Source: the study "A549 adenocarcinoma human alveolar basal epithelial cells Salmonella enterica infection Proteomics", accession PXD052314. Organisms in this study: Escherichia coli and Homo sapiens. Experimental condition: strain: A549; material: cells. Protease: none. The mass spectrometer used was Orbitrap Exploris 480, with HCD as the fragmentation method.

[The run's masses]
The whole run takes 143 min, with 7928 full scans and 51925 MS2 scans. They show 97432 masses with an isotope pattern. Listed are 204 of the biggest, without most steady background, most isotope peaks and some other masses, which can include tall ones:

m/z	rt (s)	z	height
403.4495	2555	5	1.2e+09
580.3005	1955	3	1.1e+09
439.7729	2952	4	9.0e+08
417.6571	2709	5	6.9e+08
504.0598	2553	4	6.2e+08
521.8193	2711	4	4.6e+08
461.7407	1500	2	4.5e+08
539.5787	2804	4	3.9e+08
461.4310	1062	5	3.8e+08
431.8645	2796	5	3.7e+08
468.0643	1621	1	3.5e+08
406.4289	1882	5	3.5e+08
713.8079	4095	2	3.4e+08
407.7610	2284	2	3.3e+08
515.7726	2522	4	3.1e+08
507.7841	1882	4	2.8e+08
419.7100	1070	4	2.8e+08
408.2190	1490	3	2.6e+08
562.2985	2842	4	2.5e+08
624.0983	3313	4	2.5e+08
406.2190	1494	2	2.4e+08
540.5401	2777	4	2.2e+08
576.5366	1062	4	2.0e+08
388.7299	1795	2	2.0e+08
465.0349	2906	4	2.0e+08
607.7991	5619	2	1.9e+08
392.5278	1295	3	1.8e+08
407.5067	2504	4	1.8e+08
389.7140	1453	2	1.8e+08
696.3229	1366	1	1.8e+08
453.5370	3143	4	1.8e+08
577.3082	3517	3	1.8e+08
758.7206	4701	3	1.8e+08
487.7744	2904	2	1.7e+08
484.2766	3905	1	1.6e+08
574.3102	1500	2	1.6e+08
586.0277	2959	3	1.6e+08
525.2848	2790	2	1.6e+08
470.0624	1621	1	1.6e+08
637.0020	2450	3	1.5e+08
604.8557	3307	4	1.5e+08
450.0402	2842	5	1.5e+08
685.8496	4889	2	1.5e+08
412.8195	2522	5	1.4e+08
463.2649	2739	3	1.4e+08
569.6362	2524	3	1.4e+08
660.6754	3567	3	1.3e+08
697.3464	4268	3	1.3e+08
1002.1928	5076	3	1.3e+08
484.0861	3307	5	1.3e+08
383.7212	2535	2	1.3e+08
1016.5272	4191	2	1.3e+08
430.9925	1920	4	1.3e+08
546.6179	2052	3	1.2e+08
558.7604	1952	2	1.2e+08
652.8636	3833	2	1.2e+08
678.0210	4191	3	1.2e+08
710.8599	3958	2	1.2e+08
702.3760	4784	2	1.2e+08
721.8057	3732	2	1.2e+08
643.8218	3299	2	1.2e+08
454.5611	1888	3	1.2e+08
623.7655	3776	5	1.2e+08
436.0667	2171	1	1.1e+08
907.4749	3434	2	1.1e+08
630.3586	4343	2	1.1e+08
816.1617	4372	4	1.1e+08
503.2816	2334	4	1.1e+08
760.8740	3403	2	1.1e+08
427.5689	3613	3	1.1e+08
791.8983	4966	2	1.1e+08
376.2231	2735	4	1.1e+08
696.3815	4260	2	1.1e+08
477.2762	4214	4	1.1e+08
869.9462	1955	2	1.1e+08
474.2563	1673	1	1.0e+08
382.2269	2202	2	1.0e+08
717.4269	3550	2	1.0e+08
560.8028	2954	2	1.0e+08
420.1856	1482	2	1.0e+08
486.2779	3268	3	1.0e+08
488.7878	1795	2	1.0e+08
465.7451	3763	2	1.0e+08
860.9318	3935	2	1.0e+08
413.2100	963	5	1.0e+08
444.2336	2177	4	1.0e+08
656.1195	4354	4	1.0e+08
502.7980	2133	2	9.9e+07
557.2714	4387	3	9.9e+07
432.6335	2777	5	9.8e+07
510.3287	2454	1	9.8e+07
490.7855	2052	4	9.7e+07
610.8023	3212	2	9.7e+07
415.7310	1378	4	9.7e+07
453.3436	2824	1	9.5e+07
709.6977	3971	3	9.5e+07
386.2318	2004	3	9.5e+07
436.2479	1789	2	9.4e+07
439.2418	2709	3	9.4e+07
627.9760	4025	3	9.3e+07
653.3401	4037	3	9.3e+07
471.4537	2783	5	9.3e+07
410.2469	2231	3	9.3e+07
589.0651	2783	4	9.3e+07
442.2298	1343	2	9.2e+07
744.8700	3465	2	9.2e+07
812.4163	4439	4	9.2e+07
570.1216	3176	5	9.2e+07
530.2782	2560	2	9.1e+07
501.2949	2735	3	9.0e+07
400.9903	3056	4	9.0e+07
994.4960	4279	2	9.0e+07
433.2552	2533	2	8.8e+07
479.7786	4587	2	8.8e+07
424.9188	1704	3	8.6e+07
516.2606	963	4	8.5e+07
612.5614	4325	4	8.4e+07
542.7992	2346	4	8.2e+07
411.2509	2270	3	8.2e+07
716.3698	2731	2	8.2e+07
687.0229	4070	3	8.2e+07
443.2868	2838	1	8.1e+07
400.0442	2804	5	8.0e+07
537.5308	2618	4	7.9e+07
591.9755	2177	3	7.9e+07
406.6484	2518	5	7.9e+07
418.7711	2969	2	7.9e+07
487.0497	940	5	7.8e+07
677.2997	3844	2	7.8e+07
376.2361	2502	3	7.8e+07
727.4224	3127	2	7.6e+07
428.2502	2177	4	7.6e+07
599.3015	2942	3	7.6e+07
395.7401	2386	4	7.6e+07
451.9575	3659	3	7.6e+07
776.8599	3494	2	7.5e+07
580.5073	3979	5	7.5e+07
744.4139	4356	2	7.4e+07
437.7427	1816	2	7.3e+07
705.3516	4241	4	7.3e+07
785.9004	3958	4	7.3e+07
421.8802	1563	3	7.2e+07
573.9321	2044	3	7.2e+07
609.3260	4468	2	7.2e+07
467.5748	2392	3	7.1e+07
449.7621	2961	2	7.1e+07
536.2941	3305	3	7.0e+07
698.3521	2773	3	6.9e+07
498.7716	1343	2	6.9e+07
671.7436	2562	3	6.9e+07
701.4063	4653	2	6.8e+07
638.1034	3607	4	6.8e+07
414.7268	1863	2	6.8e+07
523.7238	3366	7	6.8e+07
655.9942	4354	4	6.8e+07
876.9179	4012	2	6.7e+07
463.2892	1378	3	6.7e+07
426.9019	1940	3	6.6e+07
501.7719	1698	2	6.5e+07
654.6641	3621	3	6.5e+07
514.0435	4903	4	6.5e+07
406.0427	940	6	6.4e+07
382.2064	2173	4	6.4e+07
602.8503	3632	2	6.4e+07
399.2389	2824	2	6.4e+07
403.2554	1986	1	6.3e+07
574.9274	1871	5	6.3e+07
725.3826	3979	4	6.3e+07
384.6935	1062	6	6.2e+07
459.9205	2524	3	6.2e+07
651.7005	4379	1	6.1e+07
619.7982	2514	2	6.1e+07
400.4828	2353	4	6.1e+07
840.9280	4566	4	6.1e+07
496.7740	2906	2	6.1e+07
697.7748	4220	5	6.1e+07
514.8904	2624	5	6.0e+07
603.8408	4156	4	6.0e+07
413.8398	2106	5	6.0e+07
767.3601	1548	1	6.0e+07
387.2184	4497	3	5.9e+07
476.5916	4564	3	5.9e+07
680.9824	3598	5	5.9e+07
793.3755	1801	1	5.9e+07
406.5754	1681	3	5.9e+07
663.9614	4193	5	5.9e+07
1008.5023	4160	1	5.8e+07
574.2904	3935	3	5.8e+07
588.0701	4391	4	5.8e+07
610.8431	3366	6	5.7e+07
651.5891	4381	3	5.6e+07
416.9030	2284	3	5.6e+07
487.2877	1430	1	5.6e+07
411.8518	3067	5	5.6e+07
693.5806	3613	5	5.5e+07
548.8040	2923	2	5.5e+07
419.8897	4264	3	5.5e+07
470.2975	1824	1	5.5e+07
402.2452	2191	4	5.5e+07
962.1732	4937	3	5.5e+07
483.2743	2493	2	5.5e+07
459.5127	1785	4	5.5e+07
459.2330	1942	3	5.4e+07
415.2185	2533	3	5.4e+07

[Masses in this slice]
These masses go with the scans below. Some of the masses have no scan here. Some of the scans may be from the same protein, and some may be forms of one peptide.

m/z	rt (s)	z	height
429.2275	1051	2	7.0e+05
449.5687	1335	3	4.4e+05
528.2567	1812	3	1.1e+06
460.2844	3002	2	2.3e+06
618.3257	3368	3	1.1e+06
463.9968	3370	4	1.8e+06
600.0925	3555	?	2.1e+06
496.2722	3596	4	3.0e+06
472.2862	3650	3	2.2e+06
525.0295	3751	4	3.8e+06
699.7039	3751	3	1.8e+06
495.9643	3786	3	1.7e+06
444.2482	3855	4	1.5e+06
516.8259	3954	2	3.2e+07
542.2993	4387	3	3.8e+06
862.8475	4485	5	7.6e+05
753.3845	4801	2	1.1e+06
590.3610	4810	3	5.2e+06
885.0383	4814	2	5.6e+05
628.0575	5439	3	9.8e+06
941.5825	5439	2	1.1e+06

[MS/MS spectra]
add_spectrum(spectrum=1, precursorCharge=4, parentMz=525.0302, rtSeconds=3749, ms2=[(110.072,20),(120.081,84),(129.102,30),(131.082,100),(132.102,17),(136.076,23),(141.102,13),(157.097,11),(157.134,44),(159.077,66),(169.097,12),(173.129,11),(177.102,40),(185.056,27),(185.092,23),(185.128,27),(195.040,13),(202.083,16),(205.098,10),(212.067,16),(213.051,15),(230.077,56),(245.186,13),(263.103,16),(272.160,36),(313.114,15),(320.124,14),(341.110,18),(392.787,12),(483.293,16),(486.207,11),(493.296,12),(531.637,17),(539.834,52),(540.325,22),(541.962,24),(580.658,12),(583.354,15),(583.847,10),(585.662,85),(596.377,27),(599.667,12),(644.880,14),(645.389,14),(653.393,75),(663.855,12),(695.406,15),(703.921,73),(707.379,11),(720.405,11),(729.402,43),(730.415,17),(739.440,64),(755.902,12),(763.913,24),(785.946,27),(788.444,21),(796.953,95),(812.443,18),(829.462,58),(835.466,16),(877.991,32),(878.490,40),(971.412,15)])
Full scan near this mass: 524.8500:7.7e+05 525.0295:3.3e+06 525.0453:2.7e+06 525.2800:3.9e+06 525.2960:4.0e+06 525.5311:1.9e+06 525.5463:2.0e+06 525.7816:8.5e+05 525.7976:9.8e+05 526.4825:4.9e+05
Sequence: DNAGFDATNILNKLRARHA (very high)
Protein: T-complex protein 1 subunit eta (CCT7, Q99832)
Annotation:
m/z 483.293: y8++
m/z 539.834: y9++
m/z 596.377: y10++
m/z 653.393: y11++
m/z 703.921: y12++
m/z 739.440: y13++
m/z 493.296: y13+++
m/z 796.953: y14++
m/z 531.637: y14+++
m/z 580.658: y15+++
m/z 599.667: y16+++
m/z 230.077: b2
m/z 644.880: y11-NH3++
m/z 695.406: y12-NH3++
m/z 788.444: y14-NH3++
m/z 212.067: b2-H2O
m/z 213.051: b2-NH3
m/z 341.110: b4-NH3
m/z 202.083: a2
m/z 177.102: internal GF-CO
m/z 205.098: internal GF
m/z 263.103: internal FD
m/z 320.124: internal GFD
m/z 110.072: immonium H
m/z 120.081: immonium F

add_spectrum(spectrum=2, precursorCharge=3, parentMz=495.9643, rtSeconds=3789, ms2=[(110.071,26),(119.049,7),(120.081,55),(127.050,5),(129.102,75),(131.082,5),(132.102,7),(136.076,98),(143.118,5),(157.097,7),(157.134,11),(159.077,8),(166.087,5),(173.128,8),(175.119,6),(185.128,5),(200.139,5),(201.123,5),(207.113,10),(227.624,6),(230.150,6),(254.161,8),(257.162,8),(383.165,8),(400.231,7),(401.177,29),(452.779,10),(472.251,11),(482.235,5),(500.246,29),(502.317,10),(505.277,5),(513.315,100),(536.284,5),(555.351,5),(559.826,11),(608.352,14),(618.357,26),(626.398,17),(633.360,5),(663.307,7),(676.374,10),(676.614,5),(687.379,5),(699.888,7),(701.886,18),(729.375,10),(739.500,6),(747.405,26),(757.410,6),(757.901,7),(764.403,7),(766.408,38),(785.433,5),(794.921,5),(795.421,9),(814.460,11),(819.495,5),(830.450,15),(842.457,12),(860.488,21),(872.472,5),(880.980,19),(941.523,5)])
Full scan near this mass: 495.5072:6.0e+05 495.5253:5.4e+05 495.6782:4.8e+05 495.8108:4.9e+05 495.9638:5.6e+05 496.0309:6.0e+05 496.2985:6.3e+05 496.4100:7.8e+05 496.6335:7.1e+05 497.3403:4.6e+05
Sequence: AYAKALEIIPRQL (very high)
Protein: T-complex protein 1 subunit eta (CCT7, Q99832)
Annotation:
m/z 132.102: y1
m/z 513.315: y4
m/z 257.162: y4++
m/z 626.398: y5
m/z 505.277: b5
m/z 618.357: b6
m/z 747.405: b7
m/z 860.488: b8
m/z 207.113: a2
m/z 136.076: immonium Y

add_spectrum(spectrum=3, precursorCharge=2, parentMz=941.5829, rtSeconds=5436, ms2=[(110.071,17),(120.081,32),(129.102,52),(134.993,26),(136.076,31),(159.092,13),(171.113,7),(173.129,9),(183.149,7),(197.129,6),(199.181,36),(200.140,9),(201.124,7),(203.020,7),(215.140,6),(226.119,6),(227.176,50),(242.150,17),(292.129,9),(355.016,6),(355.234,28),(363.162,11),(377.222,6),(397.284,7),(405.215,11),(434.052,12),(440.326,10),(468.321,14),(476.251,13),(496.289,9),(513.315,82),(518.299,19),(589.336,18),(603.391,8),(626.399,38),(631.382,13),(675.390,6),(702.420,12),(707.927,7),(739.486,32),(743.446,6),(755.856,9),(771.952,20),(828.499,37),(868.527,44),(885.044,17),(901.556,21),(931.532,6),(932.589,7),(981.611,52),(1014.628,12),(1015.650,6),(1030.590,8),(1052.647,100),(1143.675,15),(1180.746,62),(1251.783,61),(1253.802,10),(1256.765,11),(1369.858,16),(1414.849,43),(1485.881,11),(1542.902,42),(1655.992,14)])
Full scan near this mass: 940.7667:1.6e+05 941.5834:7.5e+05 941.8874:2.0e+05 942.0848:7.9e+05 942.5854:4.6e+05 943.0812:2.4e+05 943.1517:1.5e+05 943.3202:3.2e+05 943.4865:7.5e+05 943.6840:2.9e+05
Relative to scan 2, the neutral mass is about 396.28 Da heavier. Recurring here: that scan's y4 and y5. Moved by the same mass: scan 2's b5 to 901.556 (b9 here), b6 to 1014.628 (b10 here), b7 to 1143.675 (b11 here), b8 to 1256.765 (b12 here).
Sequence: LLIGAYAKALEIIPRQL (very high)
Protein: T-complex protein 1 subunit eta (CCT7, Q99832)
Annotation:
m/z 513.315: y4
m/z 626.399: y5
m/z 739.486: y6
m/z 868.527: y7
m/z 981.611: y8
m/z 1052.647: y9
m/z 1180.746: y10
m/z 1251.783: y11
m/z 1414.849: y12
m/z 707.927: y12++
m/z 1485.881: y13
m/z 743.446: y13++
m/z 1542.902: y14
m/z 771.952: y14++
m/z 1655.992: y15
m/z 828.499: y15++
m/z 885.044: y16++
m/z 227.176: b2
m/z 397.284: b4
m/z 468.321: b5
m/z 631.382: b6
m/z 702.420: b7
m/z 901.556: b9
m/z 1014.628: b10
m/z 1143.675: b11
m/z 1256.765: b12
m/z 1369.858: b13
m/z 242.150: y2-H2O
m/z 496.289: y4-NH3
m/z 199.181: a2
m/z 440.326: a5
m/z 603.391: a6
m/z 171.113: internal IG
m/z 200.140: internal AK
m/z 292.129: internal GAY
m/z 355.234: internal LIGA
m/z 405.215: internal IGAY
m/z 136.076: immonium Y

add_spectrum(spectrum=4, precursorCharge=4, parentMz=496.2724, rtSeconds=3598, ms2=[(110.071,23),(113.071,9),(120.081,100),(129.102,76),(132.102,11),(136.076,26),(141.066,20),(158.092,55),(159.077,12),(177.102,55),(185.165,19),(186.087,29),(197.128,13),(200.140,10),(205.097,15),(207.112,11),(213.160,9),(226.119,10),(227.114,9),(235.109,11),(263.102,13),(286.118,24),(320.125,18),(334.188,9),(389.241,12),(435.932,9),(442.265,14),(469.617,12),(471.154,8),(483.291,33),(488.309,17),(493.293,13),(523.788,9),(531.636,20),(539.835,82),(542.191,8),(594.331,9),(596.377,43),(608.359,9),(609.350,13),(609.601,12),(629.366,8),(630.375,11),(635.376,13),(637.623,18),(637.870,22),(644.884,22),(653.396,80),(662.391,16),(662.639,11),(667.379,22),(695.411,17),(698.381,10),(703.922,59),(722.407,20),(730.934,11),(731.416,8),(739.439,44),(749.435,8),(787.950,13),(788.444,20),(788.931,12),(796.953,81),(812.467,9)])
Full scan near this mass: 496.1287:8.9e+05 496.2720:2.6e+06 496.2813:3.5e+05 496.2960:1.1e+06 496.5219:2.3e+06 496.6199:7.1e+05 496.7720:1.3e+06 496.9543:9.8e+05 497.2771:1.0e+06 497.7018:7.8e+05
Relative to scan 1, this peptide measures about 115.03 Da lighter. Recurring here: that scan's y9++, y10++, y11++, y12++, y13++, y13+++, y14++ and y14+++.
Sequence: NAGFDATNILNKLRARHA (very high)
Protein: T-complex protein 1 subunit eta (CCT7, Q99832)
Annotation:
m/z 227.114: y2
m/z 483.291: y8++
m/z 539.835: y9++
m/z 596.377: y10++
m/z 653.396: y11++
m/z 435.932: y11+++
m/z 703.922: y12++
m/z 469.617: y12+++
m/z 739.439: y13++
m/z 493.293: y13+++
m/z 796.953: y14++
m/z 531.636: y14+++
m/z 186.087: b2
m/z 644.884: y11-NH3++
m/z 695.411: y12-NH3++
m/z 730.934: y13-NH3++
m/z 787.950: y14-H2O++
m/z 788.444: y14-NH3++
m/z 158.092: a2
m/z 177.102: internal GF-CO
m/z 205.097: internal GF
m/z 235.109: internal FD-CO
m/z 263.102: internal FD
m/z 320.125: internal GFD
m/z 442.265: internal TNIL
m/z 110.071: immonium H
m/z 120.081: immonium F

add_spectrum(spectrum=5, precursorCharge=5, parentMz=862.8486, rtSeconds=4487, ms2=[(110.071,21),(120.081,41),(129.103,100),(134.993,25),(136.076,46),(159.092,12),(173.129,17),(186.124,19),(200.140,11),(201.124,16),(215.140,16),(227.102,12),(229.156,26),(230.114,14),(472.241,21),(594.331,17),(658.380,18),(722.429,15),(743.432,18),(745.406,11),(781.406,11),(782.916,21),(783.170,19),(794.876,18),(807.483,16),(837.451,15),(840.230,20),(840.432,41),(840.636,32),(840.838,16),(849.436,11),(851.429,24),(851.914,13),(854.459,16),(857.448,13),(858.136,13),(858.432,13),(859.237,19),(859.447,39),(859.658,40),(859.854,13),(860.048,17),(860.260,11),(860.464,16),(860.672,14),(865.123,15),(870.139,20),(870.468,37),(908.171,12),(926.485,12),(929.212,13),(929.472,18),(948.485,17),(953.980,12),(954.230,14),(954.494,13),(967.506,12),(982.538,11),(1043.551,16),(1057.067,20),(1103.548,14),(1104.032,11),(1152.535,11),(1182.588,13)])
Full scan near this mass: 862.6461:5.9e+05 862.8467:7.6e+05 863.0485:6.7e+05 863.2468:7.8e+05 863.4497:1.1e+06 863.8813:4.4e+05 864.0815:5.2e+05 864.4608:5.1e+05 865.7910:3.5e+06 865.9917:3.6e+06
Sequence: no confident match

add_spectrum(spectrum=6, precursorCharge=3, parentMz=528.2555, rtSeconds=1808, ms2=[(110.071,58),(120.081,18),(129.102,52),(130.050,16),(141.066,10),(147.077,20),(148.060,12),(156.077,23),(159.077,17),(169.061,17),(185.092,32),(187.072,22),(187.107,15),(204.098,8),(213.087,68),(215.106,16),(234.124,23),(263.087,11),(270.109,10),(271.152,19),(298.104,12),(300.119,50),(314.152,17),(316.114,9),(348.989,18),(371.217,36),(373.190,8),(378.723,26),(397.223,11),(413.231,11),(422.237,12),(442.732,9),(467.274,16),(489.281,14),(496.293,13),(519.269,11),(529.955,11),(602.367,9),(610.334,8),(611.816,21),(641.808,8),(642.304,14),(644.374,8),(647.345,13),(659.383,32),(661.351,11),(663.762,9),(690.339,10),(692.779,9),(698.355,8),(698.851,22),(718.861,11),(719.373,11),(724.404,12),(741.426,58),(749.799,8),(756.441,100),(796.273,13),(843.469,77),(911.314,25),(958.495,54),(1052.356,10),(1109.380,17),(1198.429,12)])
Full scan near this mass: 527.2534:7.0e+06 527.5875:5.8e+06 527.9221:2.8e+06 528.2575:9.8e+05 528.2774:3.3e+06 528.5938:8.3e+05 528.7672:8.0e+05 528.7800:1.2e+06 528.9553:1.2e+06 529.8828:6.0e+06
Sequence: EGETPPCQPGVGKGQV (high)
Protein: Axin-2 (AXIN2, Q9Y2T1)
Annotation:
m/z 644.374: y7
m/z 741.426: y8
m/z 371.217: y8++
m/z 698.851: y14++
m/z 187.072: b2
m/z 316.114: b3
m/z 724.404: y8-NH3
m/z 690.339: y14-NH3++
m/z 169.061: b2-H2O
m/z 298.104: b3-H2O
m/z 159.077: a2
Looks chimeric with: PDSPGLNRTV (2+), giving b2 213.087, b3 300.119, y4 489.281, y5 602.367, y6 659.383, y7 756.441, y8 843.469, y9 958.495

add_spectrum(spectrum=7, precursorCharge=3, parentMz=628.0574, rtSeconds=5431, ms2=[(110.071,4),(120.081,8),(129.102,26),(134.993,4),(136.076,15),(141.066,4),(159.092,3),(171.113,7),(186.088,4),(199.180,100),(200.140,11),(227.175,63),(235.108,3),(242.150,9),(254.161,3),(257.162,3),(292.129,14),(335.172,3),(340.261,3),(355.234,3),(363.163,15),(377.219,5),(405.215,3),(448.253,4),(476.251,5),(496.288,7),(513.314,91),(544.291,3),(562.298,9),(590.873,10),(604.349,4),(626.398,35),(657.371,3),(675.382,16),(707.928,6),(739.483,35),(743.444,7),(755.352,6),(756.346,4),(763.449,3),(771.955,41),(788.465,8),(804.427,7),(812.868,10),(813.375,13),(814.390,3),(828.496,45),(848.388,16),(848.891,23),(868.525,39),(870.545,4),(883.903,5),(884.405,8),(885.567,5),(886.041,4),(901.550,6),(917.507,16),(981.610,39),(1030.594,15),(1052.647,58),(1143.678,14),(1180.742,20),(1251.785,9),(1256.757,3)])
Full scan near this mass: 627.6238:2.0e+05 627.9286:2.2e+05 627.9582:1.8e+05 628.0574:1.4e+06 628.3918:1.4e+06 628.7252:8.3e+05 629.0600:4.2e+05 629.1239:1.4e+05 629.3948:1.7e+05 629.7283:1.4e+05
The same neutral mass as scan 3, at another charge and at about the same time. Recurring here: that scan's y8, y9, y10, y11, y12++, y13++, y14++ and y15++.
Sequence: LLIGAYAKALEIIPRQL (very high)
Protein: T-complex protein 1 subunit eta (CCT7, Q99832)
Annotation:
m/z 513.314: y4
m/z 257.162: y4++
m/z 626.398: y5
m/z 739.483: y6
m/z 868.525: y7
m/z 981.610: y8
m/z 1052.647: y9
m/z 1180.742: y10
m/z 590.873: y10++
m/z 1251.785: y11
m/z 707.928: y12++
m/z 743.444: y13++
m/z 771.955: y14++
m/z 828.496: y15++
m/z 227.175: b2
m/z 340.261: b3
m/z 901.550: b9
m/z 1143.678: b11
m/z 1256.757: b12
m/z 242.150: y2-H2O
m/z 496.288: y4-NH3
m/z 199.180: a2
m/z 171.113: internal IG
m/z 200.140: internal AK
m/z 235.108: internal AY
m/z 254.161: internal PR
m/z 292.129: internal GAY
m/z 355.234: internal LIGA
m/z 405.215: internal IGAY
m/z 136.076: immonium Y

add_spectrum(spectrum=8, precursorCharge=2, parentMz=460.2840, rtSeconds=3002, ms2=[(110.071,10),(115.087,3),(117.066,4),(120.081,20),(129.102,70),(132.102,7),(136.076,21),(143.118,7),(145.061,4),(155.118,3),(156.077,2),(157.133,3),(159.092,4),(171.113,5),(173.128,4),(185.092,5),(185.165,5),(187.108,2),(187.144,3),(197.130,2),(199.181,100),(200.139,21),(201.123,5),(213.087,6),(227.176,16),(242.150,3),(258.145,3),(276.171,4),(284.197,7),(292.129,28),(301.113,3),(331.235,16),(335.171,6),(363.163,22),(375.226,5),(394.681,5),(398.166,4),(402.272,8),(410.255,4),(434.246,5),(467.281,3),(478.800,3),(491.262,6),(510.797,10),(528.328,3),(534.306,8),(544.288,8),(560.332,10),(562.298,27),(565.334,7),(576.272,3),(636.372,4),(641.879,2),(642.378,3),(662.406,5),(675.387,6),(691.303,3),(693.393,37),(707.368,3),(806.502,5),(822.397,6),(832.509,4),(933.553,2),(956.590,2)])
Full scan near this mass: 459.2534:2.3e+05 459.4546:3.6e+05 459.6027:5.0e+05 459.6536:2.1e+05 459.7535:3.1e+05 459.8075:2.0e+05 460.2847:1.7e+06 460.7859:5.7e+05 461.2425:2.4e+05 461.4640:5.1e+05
Sequence: LIGAYAKAL (very high)
Protein: T-complex protein 1 subunit eta (CCT7, Q99832)
Annotation:
m/z 132.102: y1
m/z 331.235: y3
m/z 402.272: y4
m/z 565.334: y5
m/z 636.372: y6
m/z 693.393: y7
m/z 227.176: b2
m/z 284.197: b3
m/z 199.181: a2
m/z 242.150: internal IGA
m/z 292.129: internal GAY
m/z 136.076: immonium Y

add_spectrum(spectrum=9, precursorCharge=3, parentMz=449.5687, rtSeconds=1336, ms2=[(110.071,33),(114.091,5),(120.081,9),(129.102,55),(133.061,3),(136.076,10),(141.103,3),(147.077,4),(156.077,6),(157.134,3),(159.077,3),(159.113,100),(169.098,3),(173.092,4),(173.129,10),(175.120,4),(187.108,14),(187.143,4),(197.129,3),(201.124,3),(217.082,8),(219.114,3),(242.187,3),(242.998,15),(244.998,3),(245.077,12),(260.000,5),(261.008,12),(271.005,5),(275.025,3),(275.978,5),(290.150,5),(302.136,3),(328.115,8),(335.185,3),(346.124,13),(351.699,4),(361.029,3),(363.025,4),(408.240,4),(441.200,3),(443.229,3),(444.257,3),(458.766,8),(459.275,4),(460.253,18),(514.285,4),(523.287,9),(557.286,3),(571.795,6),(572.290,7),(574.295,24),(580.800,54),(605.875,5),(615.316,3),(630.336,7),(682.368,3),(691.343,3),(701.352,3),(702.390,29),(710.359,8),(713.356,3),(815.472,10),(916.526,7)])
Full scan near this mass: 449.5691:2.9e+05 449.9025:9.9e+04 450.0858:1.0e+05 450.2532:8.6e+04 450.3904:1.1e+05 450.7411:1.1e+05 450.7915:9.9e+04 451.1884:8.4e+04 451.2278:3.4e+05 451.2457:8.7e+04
Sequence: SVDETIKNPRST (very high)
Protein: T-complex protein 1 subunit eta (CCT7, Q99832)
Annotation:
m/z 460.253: y4
m/z 574.295: y5
m/z 702.390: y6
m/z 351.699: y6++
m/z 815.472: y7
m/z 408.240: y7++
m/z 916.526: y8
m/z 458.766: y8++
m/z 523.287: y9++
m/z 580.800: y10++
m/z 630.336: y11++
m/z 187.108: b2
m/z 302.136: b3
m/z 443.229: y4-NH3
m/z 514.285: y9-H2O++
m/z 571.795: y10-H2O++
m/z 572.290: y10-NH3++
m/z 169.098: b2-H2O
m/z 159.113: a2
m/z 217.082: internal DE-CO
m/z 242.187: internal IK
m/z 245.077: internal DE
m/z 328.115: internal DET-H2O
m/z 346.124: internal DET

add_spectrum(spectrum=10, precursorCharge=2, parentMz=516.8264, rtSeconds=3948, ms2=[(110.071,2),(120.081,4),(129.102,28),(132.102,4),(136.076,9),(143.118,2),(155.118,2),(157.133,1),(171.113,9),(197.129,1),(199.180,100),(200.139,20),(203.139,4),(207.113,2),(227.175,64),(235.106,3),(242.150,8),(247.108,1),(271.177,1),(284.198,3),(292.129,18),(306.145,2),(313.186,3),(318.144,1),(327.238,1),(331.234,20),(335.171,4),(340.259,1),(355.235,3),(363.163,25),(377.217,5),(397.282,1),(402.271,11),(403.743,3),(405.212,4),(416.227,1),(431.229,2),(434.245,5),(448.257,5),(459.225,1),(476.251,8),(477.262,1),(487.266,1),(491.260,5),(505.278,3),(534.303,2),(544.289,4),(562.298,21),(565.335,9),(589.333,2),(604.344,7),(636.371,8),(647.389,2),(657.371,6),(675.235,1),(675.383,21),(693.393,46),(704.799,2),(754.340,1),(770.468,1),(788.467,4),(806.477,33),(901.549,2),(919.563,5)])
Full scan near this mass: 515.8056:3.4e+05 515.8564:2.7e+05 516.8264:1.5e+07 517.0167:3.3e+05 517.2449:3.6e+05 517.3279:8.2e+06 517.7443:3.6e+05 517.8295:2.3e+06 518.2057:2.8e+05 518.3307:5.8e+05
Against scan 8, the neutral mass is about 113.08 Da heavier. Recurring here: scan 8's b2, y1, y3, y4, y5, y6 and y7. Moved by the same mass: scan 8's b3 to 397.282 (b4 here).
Sequence: LLIGAYAKAL (very high)
Protein: T-complex protein 1 subunit eta (CCT7, Q99832)
Annotation:
m/z 132.102: y1
m/z 203.139: y2
m/z 331.234: y3
m/z 402.271: y4
m/z 565.335: y5
m/z 636.371: y6
m/z 693.393: y7
m/z 806.477: y8
m/z 403.743: y8++
m/z 919.563: y9
m/z 227.175: b2
m/z 340.259: b3
m/z 397.282: b4
m/z 901.549: b9
m/z 199.180: a2
m/z 143.118: internal IG-CO
m/z 171.113: internal IG
m/z 200.139: internal AK
m/z 207.113: internal AY-CO
m/z 235.106: internal AY
m/z 242.150: internal IGA
m/z 271.177: internal AKA
m/z 284.198: internal LIG
m/z 292.129: internal GAY
m/z 306.145: internal AYA
m/z 355.235: internal LIGA
m/z 405.212: internal IGAY
m/z 136.076: immonium Y

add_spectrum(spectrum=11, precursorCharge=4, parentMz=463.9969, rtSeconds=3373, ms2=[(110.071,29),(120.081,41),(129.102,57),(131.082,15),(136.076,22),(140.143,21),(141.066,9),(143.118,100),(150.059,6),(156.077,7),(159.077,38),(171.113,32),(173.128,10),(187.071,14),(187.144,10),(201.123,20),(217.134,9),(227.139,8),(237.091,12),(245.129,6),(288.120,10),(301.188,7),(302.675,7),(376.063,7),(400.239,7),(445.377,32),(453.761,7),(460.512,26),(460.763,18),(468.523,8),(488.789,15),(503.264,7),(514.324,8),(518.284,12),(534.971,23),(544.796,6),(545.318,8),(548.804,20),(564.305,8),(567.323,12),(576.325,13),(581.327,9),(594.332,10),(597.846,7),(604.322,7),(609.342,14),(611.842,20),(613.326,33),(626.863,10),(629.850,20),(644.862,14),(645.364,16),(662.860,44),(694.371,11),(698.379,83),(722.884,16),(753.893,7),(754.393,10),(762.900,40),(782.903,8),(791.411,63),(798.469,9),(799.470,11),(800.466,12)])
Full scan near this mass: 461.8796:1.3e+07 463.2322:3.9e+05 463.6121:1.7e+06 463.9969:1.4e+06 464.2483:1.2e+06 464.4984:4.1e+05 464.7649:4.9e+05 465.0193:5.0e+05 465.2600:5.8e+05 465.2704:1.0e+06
Sequence: AVTGEAVELRSLWREH (very high)
Protein: Prostamide/prostaglandin F synthase (PRXL2B, Q8TBF2)
Annotation:
m/z 156.077: y1
m/z 548.804: y8++
m/z 613.326: y9++
m/z 662.860: y10++
m/z 698.379: y11++
m/z 762.900: y12++
m/z 791.411: y13++
m/z 171.113: b2
m/z 604.322: y9-H2O++
m/z 753.893: y12-H2O++
m/z 754.393: y12-NH3++
m/z 782.903: y13-NH3++
m/z 143.118: a2
m/z 131.082: internal TG-CO
m/z 141.066: internal TG-H2O
m/z 159.077: internal TG
m/z 173.128: internal VT-CO
m/z 187.071: internal GE
m/z 201.123: internal VT
m/z 288.120: internal TGE
m/z 110.071: immonium H

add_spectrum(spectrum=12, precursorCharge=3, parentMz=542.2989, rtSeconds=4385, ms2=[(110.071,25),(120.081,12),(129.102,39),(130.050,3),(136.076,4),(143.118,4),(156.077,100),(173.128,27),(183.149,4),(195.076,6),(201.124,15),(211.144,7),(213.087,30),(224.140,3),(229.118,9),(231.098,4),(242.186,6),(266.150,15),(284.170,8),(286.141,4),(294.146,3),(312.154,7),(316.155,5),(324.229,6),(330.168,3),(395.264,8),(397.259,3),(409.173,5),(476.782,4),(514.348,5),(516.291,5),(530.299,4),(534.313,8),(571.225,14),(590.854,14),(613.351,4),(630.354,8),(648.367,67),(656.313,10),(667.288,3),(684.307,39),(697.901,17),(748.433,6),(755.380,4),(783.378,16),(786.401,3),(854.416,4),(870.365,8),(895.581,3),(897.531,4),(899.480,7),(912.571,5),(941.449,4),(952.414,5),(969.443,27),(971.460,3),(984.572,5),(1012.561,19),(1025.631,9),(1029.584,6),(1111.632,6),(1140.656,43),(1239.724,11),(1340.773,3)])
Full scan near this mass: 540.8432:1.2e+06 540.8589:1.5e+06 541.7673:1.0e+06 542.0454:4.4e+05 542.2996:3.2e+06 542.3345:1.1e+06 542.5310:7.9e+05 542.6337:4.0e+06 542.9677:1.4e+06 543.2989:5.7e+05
Sequence: [Acetyl]-STVDLARVGACILKH (very high)
Protein: Prostamide/prostaglandin F synthase (PRXL2B, Q8TBF2)
Annotation:
m/z 156.077: y1
m/z 284.170: y2
m/z 397.259: y3
m/z 613.351: y5
m/z 534.313: y10++
m/z 590.854: y11++
m/z 648.367: y12++
m/z 697.901: y13++
m/z 748.433: y14++
m/z 130.050: b1
m/z 231.098: b2
m/z 330.168: b3
m/z 1012.561: b10
m/z 213.087: b2-H2O
m/z 312.154: b3-H2O
m/z 173.128: internal TV-CO
m/z 201.124: internal TV
m/z 229.118: internal DL
m/z 242.186: internal LK
m/z 110.071: immonium H

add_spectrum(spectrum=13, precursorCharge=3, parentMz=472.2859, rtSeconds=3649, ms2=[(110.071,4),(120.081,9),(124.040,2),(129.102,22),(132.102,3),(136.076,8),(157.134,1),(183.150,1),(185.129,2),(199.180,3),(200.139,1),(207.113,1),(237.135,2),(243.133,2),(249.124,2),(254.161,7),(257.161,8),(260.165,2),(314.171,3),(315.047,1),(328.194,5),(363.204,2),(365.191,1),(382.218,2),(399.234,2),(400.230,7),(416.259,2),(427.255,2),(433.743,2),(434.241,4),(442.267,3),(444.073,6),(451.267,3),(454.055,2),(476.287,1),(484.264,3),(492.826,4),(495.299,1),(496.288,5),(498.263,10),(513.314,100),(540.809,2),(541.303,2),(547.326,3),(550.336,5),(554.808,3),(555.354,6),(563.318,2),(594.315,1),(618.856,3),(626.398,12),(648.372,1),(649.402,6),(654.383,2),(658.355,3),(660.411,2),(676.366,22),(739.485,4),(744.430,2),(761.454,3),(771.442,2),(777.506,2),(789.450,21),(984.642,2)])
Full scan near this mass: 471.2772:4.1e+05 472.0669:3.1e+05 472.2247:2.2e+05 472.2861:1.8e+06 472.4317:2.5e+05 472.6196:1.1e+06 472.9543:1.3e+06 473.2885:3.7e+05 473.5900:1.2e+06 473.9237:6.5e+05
Against scan 2, the neutral mass is about 71.04 Da lighter. Recurring here: that scan's y1, y4, y4++ and y5. Shifted by that mass: scan 2's b5 to 434.241 (b4 here), b6 to 547.326 (b5 here), b7 to 676.366 (b6 here), b8 to 789.450 (b7 here).
Sequence: YAKALEIIPRQL (very high)
Protein: T-complex protein 1 subunit eta (CCT7, Q99832)
Annotation:
m/z 132.102: y1
m/z 416.259: y3
m/z 513.314: y4
m/z 257.161: y4++
m/z 626.398: y5
m/z 739.485: y6
m/z 363.204: b3
m/z 434.241: b4
m/z 547.326: b5
m/z 676.366: b6
m/z 789.450: b7
m/z 243.133: y2-NH3
m/z 399.234: y3-NH3
m/z 496.288: y4-NH3
m/z 658.355: b6-H2O
m/z 771.442: b7-H2O
m/z 207.113: a2
m/z 648.372: a6
m/z 761.454: a7
m/z 157.134: internal AL-CO
m/z 185.129: internal AL
m/z 200.139: internal AK
m/z 254.161: internal PR
m/z 314.171: internal ALE
m/z 382.218: internal PRQ
m/z 427.255: internal ALEI
m/z 442.267: internal KALE
m/z 136.076: immonium Y

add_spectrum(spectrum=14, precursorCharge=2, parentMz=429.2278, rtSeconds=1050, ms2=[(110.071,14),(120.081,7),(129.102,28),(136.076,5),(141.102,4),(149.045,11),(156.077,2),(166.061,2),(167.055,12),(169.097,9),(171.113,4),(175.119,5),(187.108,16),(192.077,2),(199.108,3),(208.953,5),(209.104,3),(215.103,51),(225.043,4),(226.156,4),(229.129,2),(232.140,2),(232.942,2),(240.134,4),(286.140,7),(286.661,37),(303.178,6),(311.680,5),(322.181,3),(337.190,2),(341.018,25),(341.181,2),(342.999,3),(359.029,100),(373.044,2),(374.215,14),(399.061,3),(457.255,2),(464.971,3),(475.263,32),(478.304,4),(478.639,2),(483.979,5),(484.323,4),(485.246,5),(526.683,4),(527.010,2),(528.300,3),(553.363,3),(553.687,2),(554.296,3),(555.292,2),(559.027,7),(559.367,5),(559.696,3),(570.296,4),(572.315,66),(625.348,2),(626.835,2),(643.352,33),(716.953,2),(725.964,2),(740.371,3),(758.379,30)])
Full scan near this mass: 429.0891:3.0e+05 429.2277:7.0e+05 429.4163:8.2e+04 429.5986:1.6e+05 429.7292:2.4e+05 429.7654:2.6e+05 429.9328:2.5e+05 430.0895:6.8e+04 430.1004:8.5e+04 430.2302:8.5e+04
Sequence: VDAPTAAGR (very high)
Protein: T-complex protein 1 subunit eta (CCT7, Q99832)
Annotation:
m/z 175.119: y1
m/z 232.140: y2
m/z 303.178: y3
m/z 374.215: y4
m/z 475.263: y5
m/z 572.315: y6
m/z 286.661: y6++
m/z 643.352: y7
m/z 322.181: y7++
m/z 758.379: y8
m/z 215.103: b2
m/z 286.140: b3
m/z 457.255: y5-H2O
m/z 229.129: y5-H2O++
m/z 555.292: y6-NH3
m/z 740.371: y8-H2O
m/z 187.108: a2
m/z 141.102: internal AP-CO
m/z 169.097: internal AP
m/z 171.113: internal PT-CO
m/z 199.108: internal PT
m/z 341.181: internal APTA

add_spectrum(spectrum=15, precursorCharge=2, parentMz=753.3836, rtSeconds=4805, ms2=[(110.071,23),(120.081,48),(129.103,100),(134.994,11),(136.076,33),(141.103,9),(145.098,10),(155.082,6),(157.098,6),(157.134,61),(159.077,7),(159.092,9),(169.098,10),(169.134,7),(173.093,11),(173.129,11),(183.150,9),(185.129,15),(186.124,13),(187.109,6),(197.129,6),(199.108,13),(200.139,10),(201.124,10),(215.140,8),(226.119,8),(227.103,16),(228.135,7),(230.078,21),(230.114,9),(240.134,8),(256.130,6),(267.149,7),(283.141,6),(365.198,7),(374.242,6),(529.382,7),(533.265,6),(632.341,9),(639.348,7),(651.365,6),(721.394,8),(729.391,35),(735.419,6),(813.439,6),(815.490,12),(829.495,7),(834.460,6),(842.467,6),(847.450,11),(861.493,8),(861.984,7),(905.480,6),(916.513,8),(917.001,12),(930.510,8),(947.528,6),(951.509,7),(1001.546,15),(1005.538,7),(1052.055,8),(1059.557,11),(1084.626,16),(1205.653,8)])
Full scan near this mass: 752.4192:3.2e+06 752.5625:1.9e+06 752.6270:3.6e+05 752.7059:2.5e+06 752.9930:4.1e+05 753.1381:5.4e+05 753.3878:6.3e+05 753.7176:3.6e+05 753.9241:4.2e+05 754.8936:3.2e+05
Sequence: DNAGFDATNILNKL (high)
Protein: T-complex protein 1 subunit eta (CCT7, Q99832)
Annotation:
m/z 374.242: y3
m/z 815.490: y7
m/z 1001.546: y9
m/z 1205.653: y11
m/z 230.078: b2
m/z 120.081: immonium F

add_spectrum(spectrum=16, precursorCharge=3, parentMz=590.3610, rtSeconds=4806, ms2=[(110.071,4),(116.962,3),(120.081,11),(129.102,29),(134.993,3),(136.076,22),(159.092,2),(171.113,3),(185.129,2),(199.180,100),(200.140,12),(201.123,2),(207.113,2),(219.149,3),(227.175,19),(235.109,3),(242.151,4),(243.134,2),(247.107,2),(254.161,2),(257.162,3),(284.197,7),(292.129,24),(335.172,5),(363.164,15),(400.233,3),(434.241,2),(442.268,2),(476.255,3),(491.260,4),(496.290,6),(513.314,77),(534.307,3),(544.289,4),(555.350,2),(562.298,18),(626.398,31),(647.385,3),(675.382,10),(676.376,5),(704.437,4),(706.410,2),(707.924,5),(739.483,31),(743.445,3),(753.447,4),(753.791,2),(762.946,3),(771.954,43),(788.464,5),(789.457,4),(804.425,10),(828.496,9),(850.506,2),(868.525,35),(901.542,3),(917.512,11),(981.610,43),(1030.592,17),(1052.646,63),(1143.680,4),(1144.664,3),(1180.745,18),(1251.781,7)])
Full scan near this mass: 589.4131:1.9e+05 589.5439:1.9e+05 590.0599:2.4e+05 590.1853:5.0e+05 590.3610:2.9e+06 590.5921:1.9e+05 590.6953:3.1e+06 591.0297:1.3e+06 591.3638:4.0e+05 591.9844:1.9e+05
Against scan 7, this peptide measures about 113.09 Da lighter. The peaks in common include that scan's y8, y9, y10, y11, y12++, y13++, y14++ and y15++. Moved by the same mass: scan 7's b9 to 788.464 (b8 here), b11 to 1030.592 (b10 here), b12 to 1143.680 (b11 here).
Sequence: LIGAYAKALEIIPRQL (very high)
Protein: T-complex protein 1 subunit eta (CCT7, Q99832)
Annotation:
m/z 513.314: y4
m/z 257.162: y4++
m/z 626.398: y5
m/z 739.483: y6
m/z 868.525: y7
m/z 981.610: y8
m/z 1052.646: y9
m/z 1180.745: y10
m/z 1251.781: y11
m/z 707.924: y12++
m/z 743.445: y13++
m/z 771.954: y14++
m/z 828.496: y15++
m/z 227.175: b2
m/z 284.197: b3
m/z 788.464: b8
m/z 1030.592: b10
m/z 1143.680: b11
m/z 242.151: y2-H2O
m/z 243.134: y2-NH3
m/z 496.290: y4-NH3
m/z 762.946: y14-H2O++
m/z 199.180: a2
m/z 171.113: internal IG
m/z 185.129: internal AL
m/z 200.140: internal AK
m/z 207.113: internal AY-CO
m/z 235.109: internal AY
m/z 254.161: internal PR
m/z 292.129: internal GAY
m/z 363.164: internal GAYA
m/z 434.241: internal AYAK
m/z 442.268: internal KALE
m/z 136.076: immonium Y

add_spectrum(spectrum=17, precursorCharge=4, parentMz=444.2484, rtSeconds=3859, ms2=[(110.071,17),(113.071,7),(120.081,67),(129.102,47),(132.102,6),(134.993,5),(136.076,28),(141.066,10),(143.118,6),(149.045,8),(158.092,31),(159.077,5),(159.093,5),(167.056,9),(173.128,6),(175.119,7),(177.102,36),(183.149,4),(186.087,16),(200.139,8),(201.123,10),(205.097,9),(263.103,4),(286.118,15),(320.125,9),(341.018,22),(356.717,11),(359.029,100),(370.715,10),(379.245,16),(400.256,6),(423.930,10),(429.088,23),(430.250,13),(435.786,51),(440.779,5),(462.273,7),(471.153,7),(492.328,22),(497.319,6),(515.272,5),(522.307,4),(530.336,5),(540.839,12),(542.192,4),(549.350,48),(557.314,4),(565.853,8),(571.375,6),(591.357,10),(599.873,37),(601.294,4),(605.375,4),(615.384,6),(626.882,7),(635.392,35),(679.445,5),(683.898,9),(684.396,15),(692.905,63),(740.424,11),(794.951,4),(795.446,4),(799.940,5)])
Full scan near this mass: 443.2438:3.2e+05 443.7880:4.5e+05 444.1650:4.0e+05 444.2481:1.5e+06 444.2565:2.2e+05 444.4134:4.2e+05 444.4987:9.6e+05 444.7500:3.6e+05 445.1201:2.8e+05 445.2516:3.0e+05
Against scan 4, this peptide measures about 208.10 Da lighter. Shared peaks include that scan's b2. Shifted by that mass, divided by the ion's charge: that scan's y8++ to 379.245 (y6++ here), y9++ to 435.786 (y7++ here), y10++ to 492.328 (y8++ here), y11++ to 549.350 (y9++ here), y12++ to 599.873 (y10++ here).
Sequence: NAGFDATNILNKLRAR (very high)
Protein: T-complex protein 1 subunit eta (CCT7, Q99832)
Annotation:
m/z 175.119: y1
m/z 379.245: y6++
m/z 435.786: y7++
m/z 492.328: y8++
m/z 549.350: y9++
m/z 599.873: y10++
m/z 635.392: y11++
m/z 423.930: y11+++
m/z 692.905: y12++
m/z 462.273: y12+++
m/z 794.951: y14++
m/z 186.087: b2
m/z 540.839: y9-NH3++
m/z 591.357: y10-NH3++
m/z 626.882: y11-NH3++
m/z 683.898: y12-H2O++
m/z 684.396: y12-NH3++
m/z 158.092: a2
m/z 177.102: internal GF-CO
m/z 205.097: internal GF
m/z 263.103: internal FD
m/z 320.125: internal GFD
m/z 120.081: immonium F

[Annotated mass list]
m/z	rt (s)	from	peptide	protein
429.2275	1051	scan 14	VDAPTAAGR	CCT7
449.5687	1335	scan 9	SVDETIKNPRST	CCT7
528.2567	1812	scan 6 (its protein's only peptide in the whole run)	EGETPPCQPGVGKGQV	AXIN2 (rests on one peptide)
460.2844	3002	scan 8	LIGAYAKAL	CCT7
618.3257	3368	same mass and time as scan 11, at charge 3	AVTGEAVELRSLWREH	PRXL2B
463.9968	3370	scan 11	AVTGEAVELRSLWREH	PRXL2B
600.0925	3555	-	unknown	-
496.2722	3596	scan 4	NAGFDATNILNKLRARHA	CCT7
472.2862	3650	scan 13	YAKALEIIPRQL	CCT7
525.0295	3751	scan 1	DNAGFDATNILNKLRARHA	CCT7
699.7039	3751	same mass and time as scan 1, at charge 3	DNAGFDATNILNKLRARHA	CCT7
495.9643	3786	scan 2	AYAKALEIIPRQL	CCT7
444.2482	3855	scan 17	NAGFDATNILNKLRAR	CCT7
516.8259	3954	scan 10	LLIGAYAKAL	CCT7
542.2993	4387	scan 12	[Acetyl]-STVDLARVGACILKH	PRXL2B
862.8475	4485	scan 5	unknown	-
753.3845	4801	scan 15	DNAGFDATNILNKL	CCT7
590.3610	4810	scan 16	LIGAYAKALEIIPRQL	CCT7
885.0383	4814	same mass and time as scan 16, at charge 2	LIGAYAKALEIIPRQL	CCT7
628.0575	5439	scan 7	LLIGAYAKALEIIPRQL	CCT7
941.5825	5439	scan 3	LLIGAYAKALEIIPRQL	CCT7

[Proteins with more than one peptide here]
- Scans 1, 2, 3, 4, 7, 8, 9, 10, 13, 14, 15, 16 and 17: 12 peptides of T-complex protein 1 subunit eta (CCT7, Q99832). These scans cover residues 433-449, 451-469 and 515-535 of its 543 residues.
- Scans 11 and 12: 2 peptides of Prostamide/prostaglandin F synthase (PRXL2B, Q8TBF2). These scans cover residues 2-32 of its 198 residues.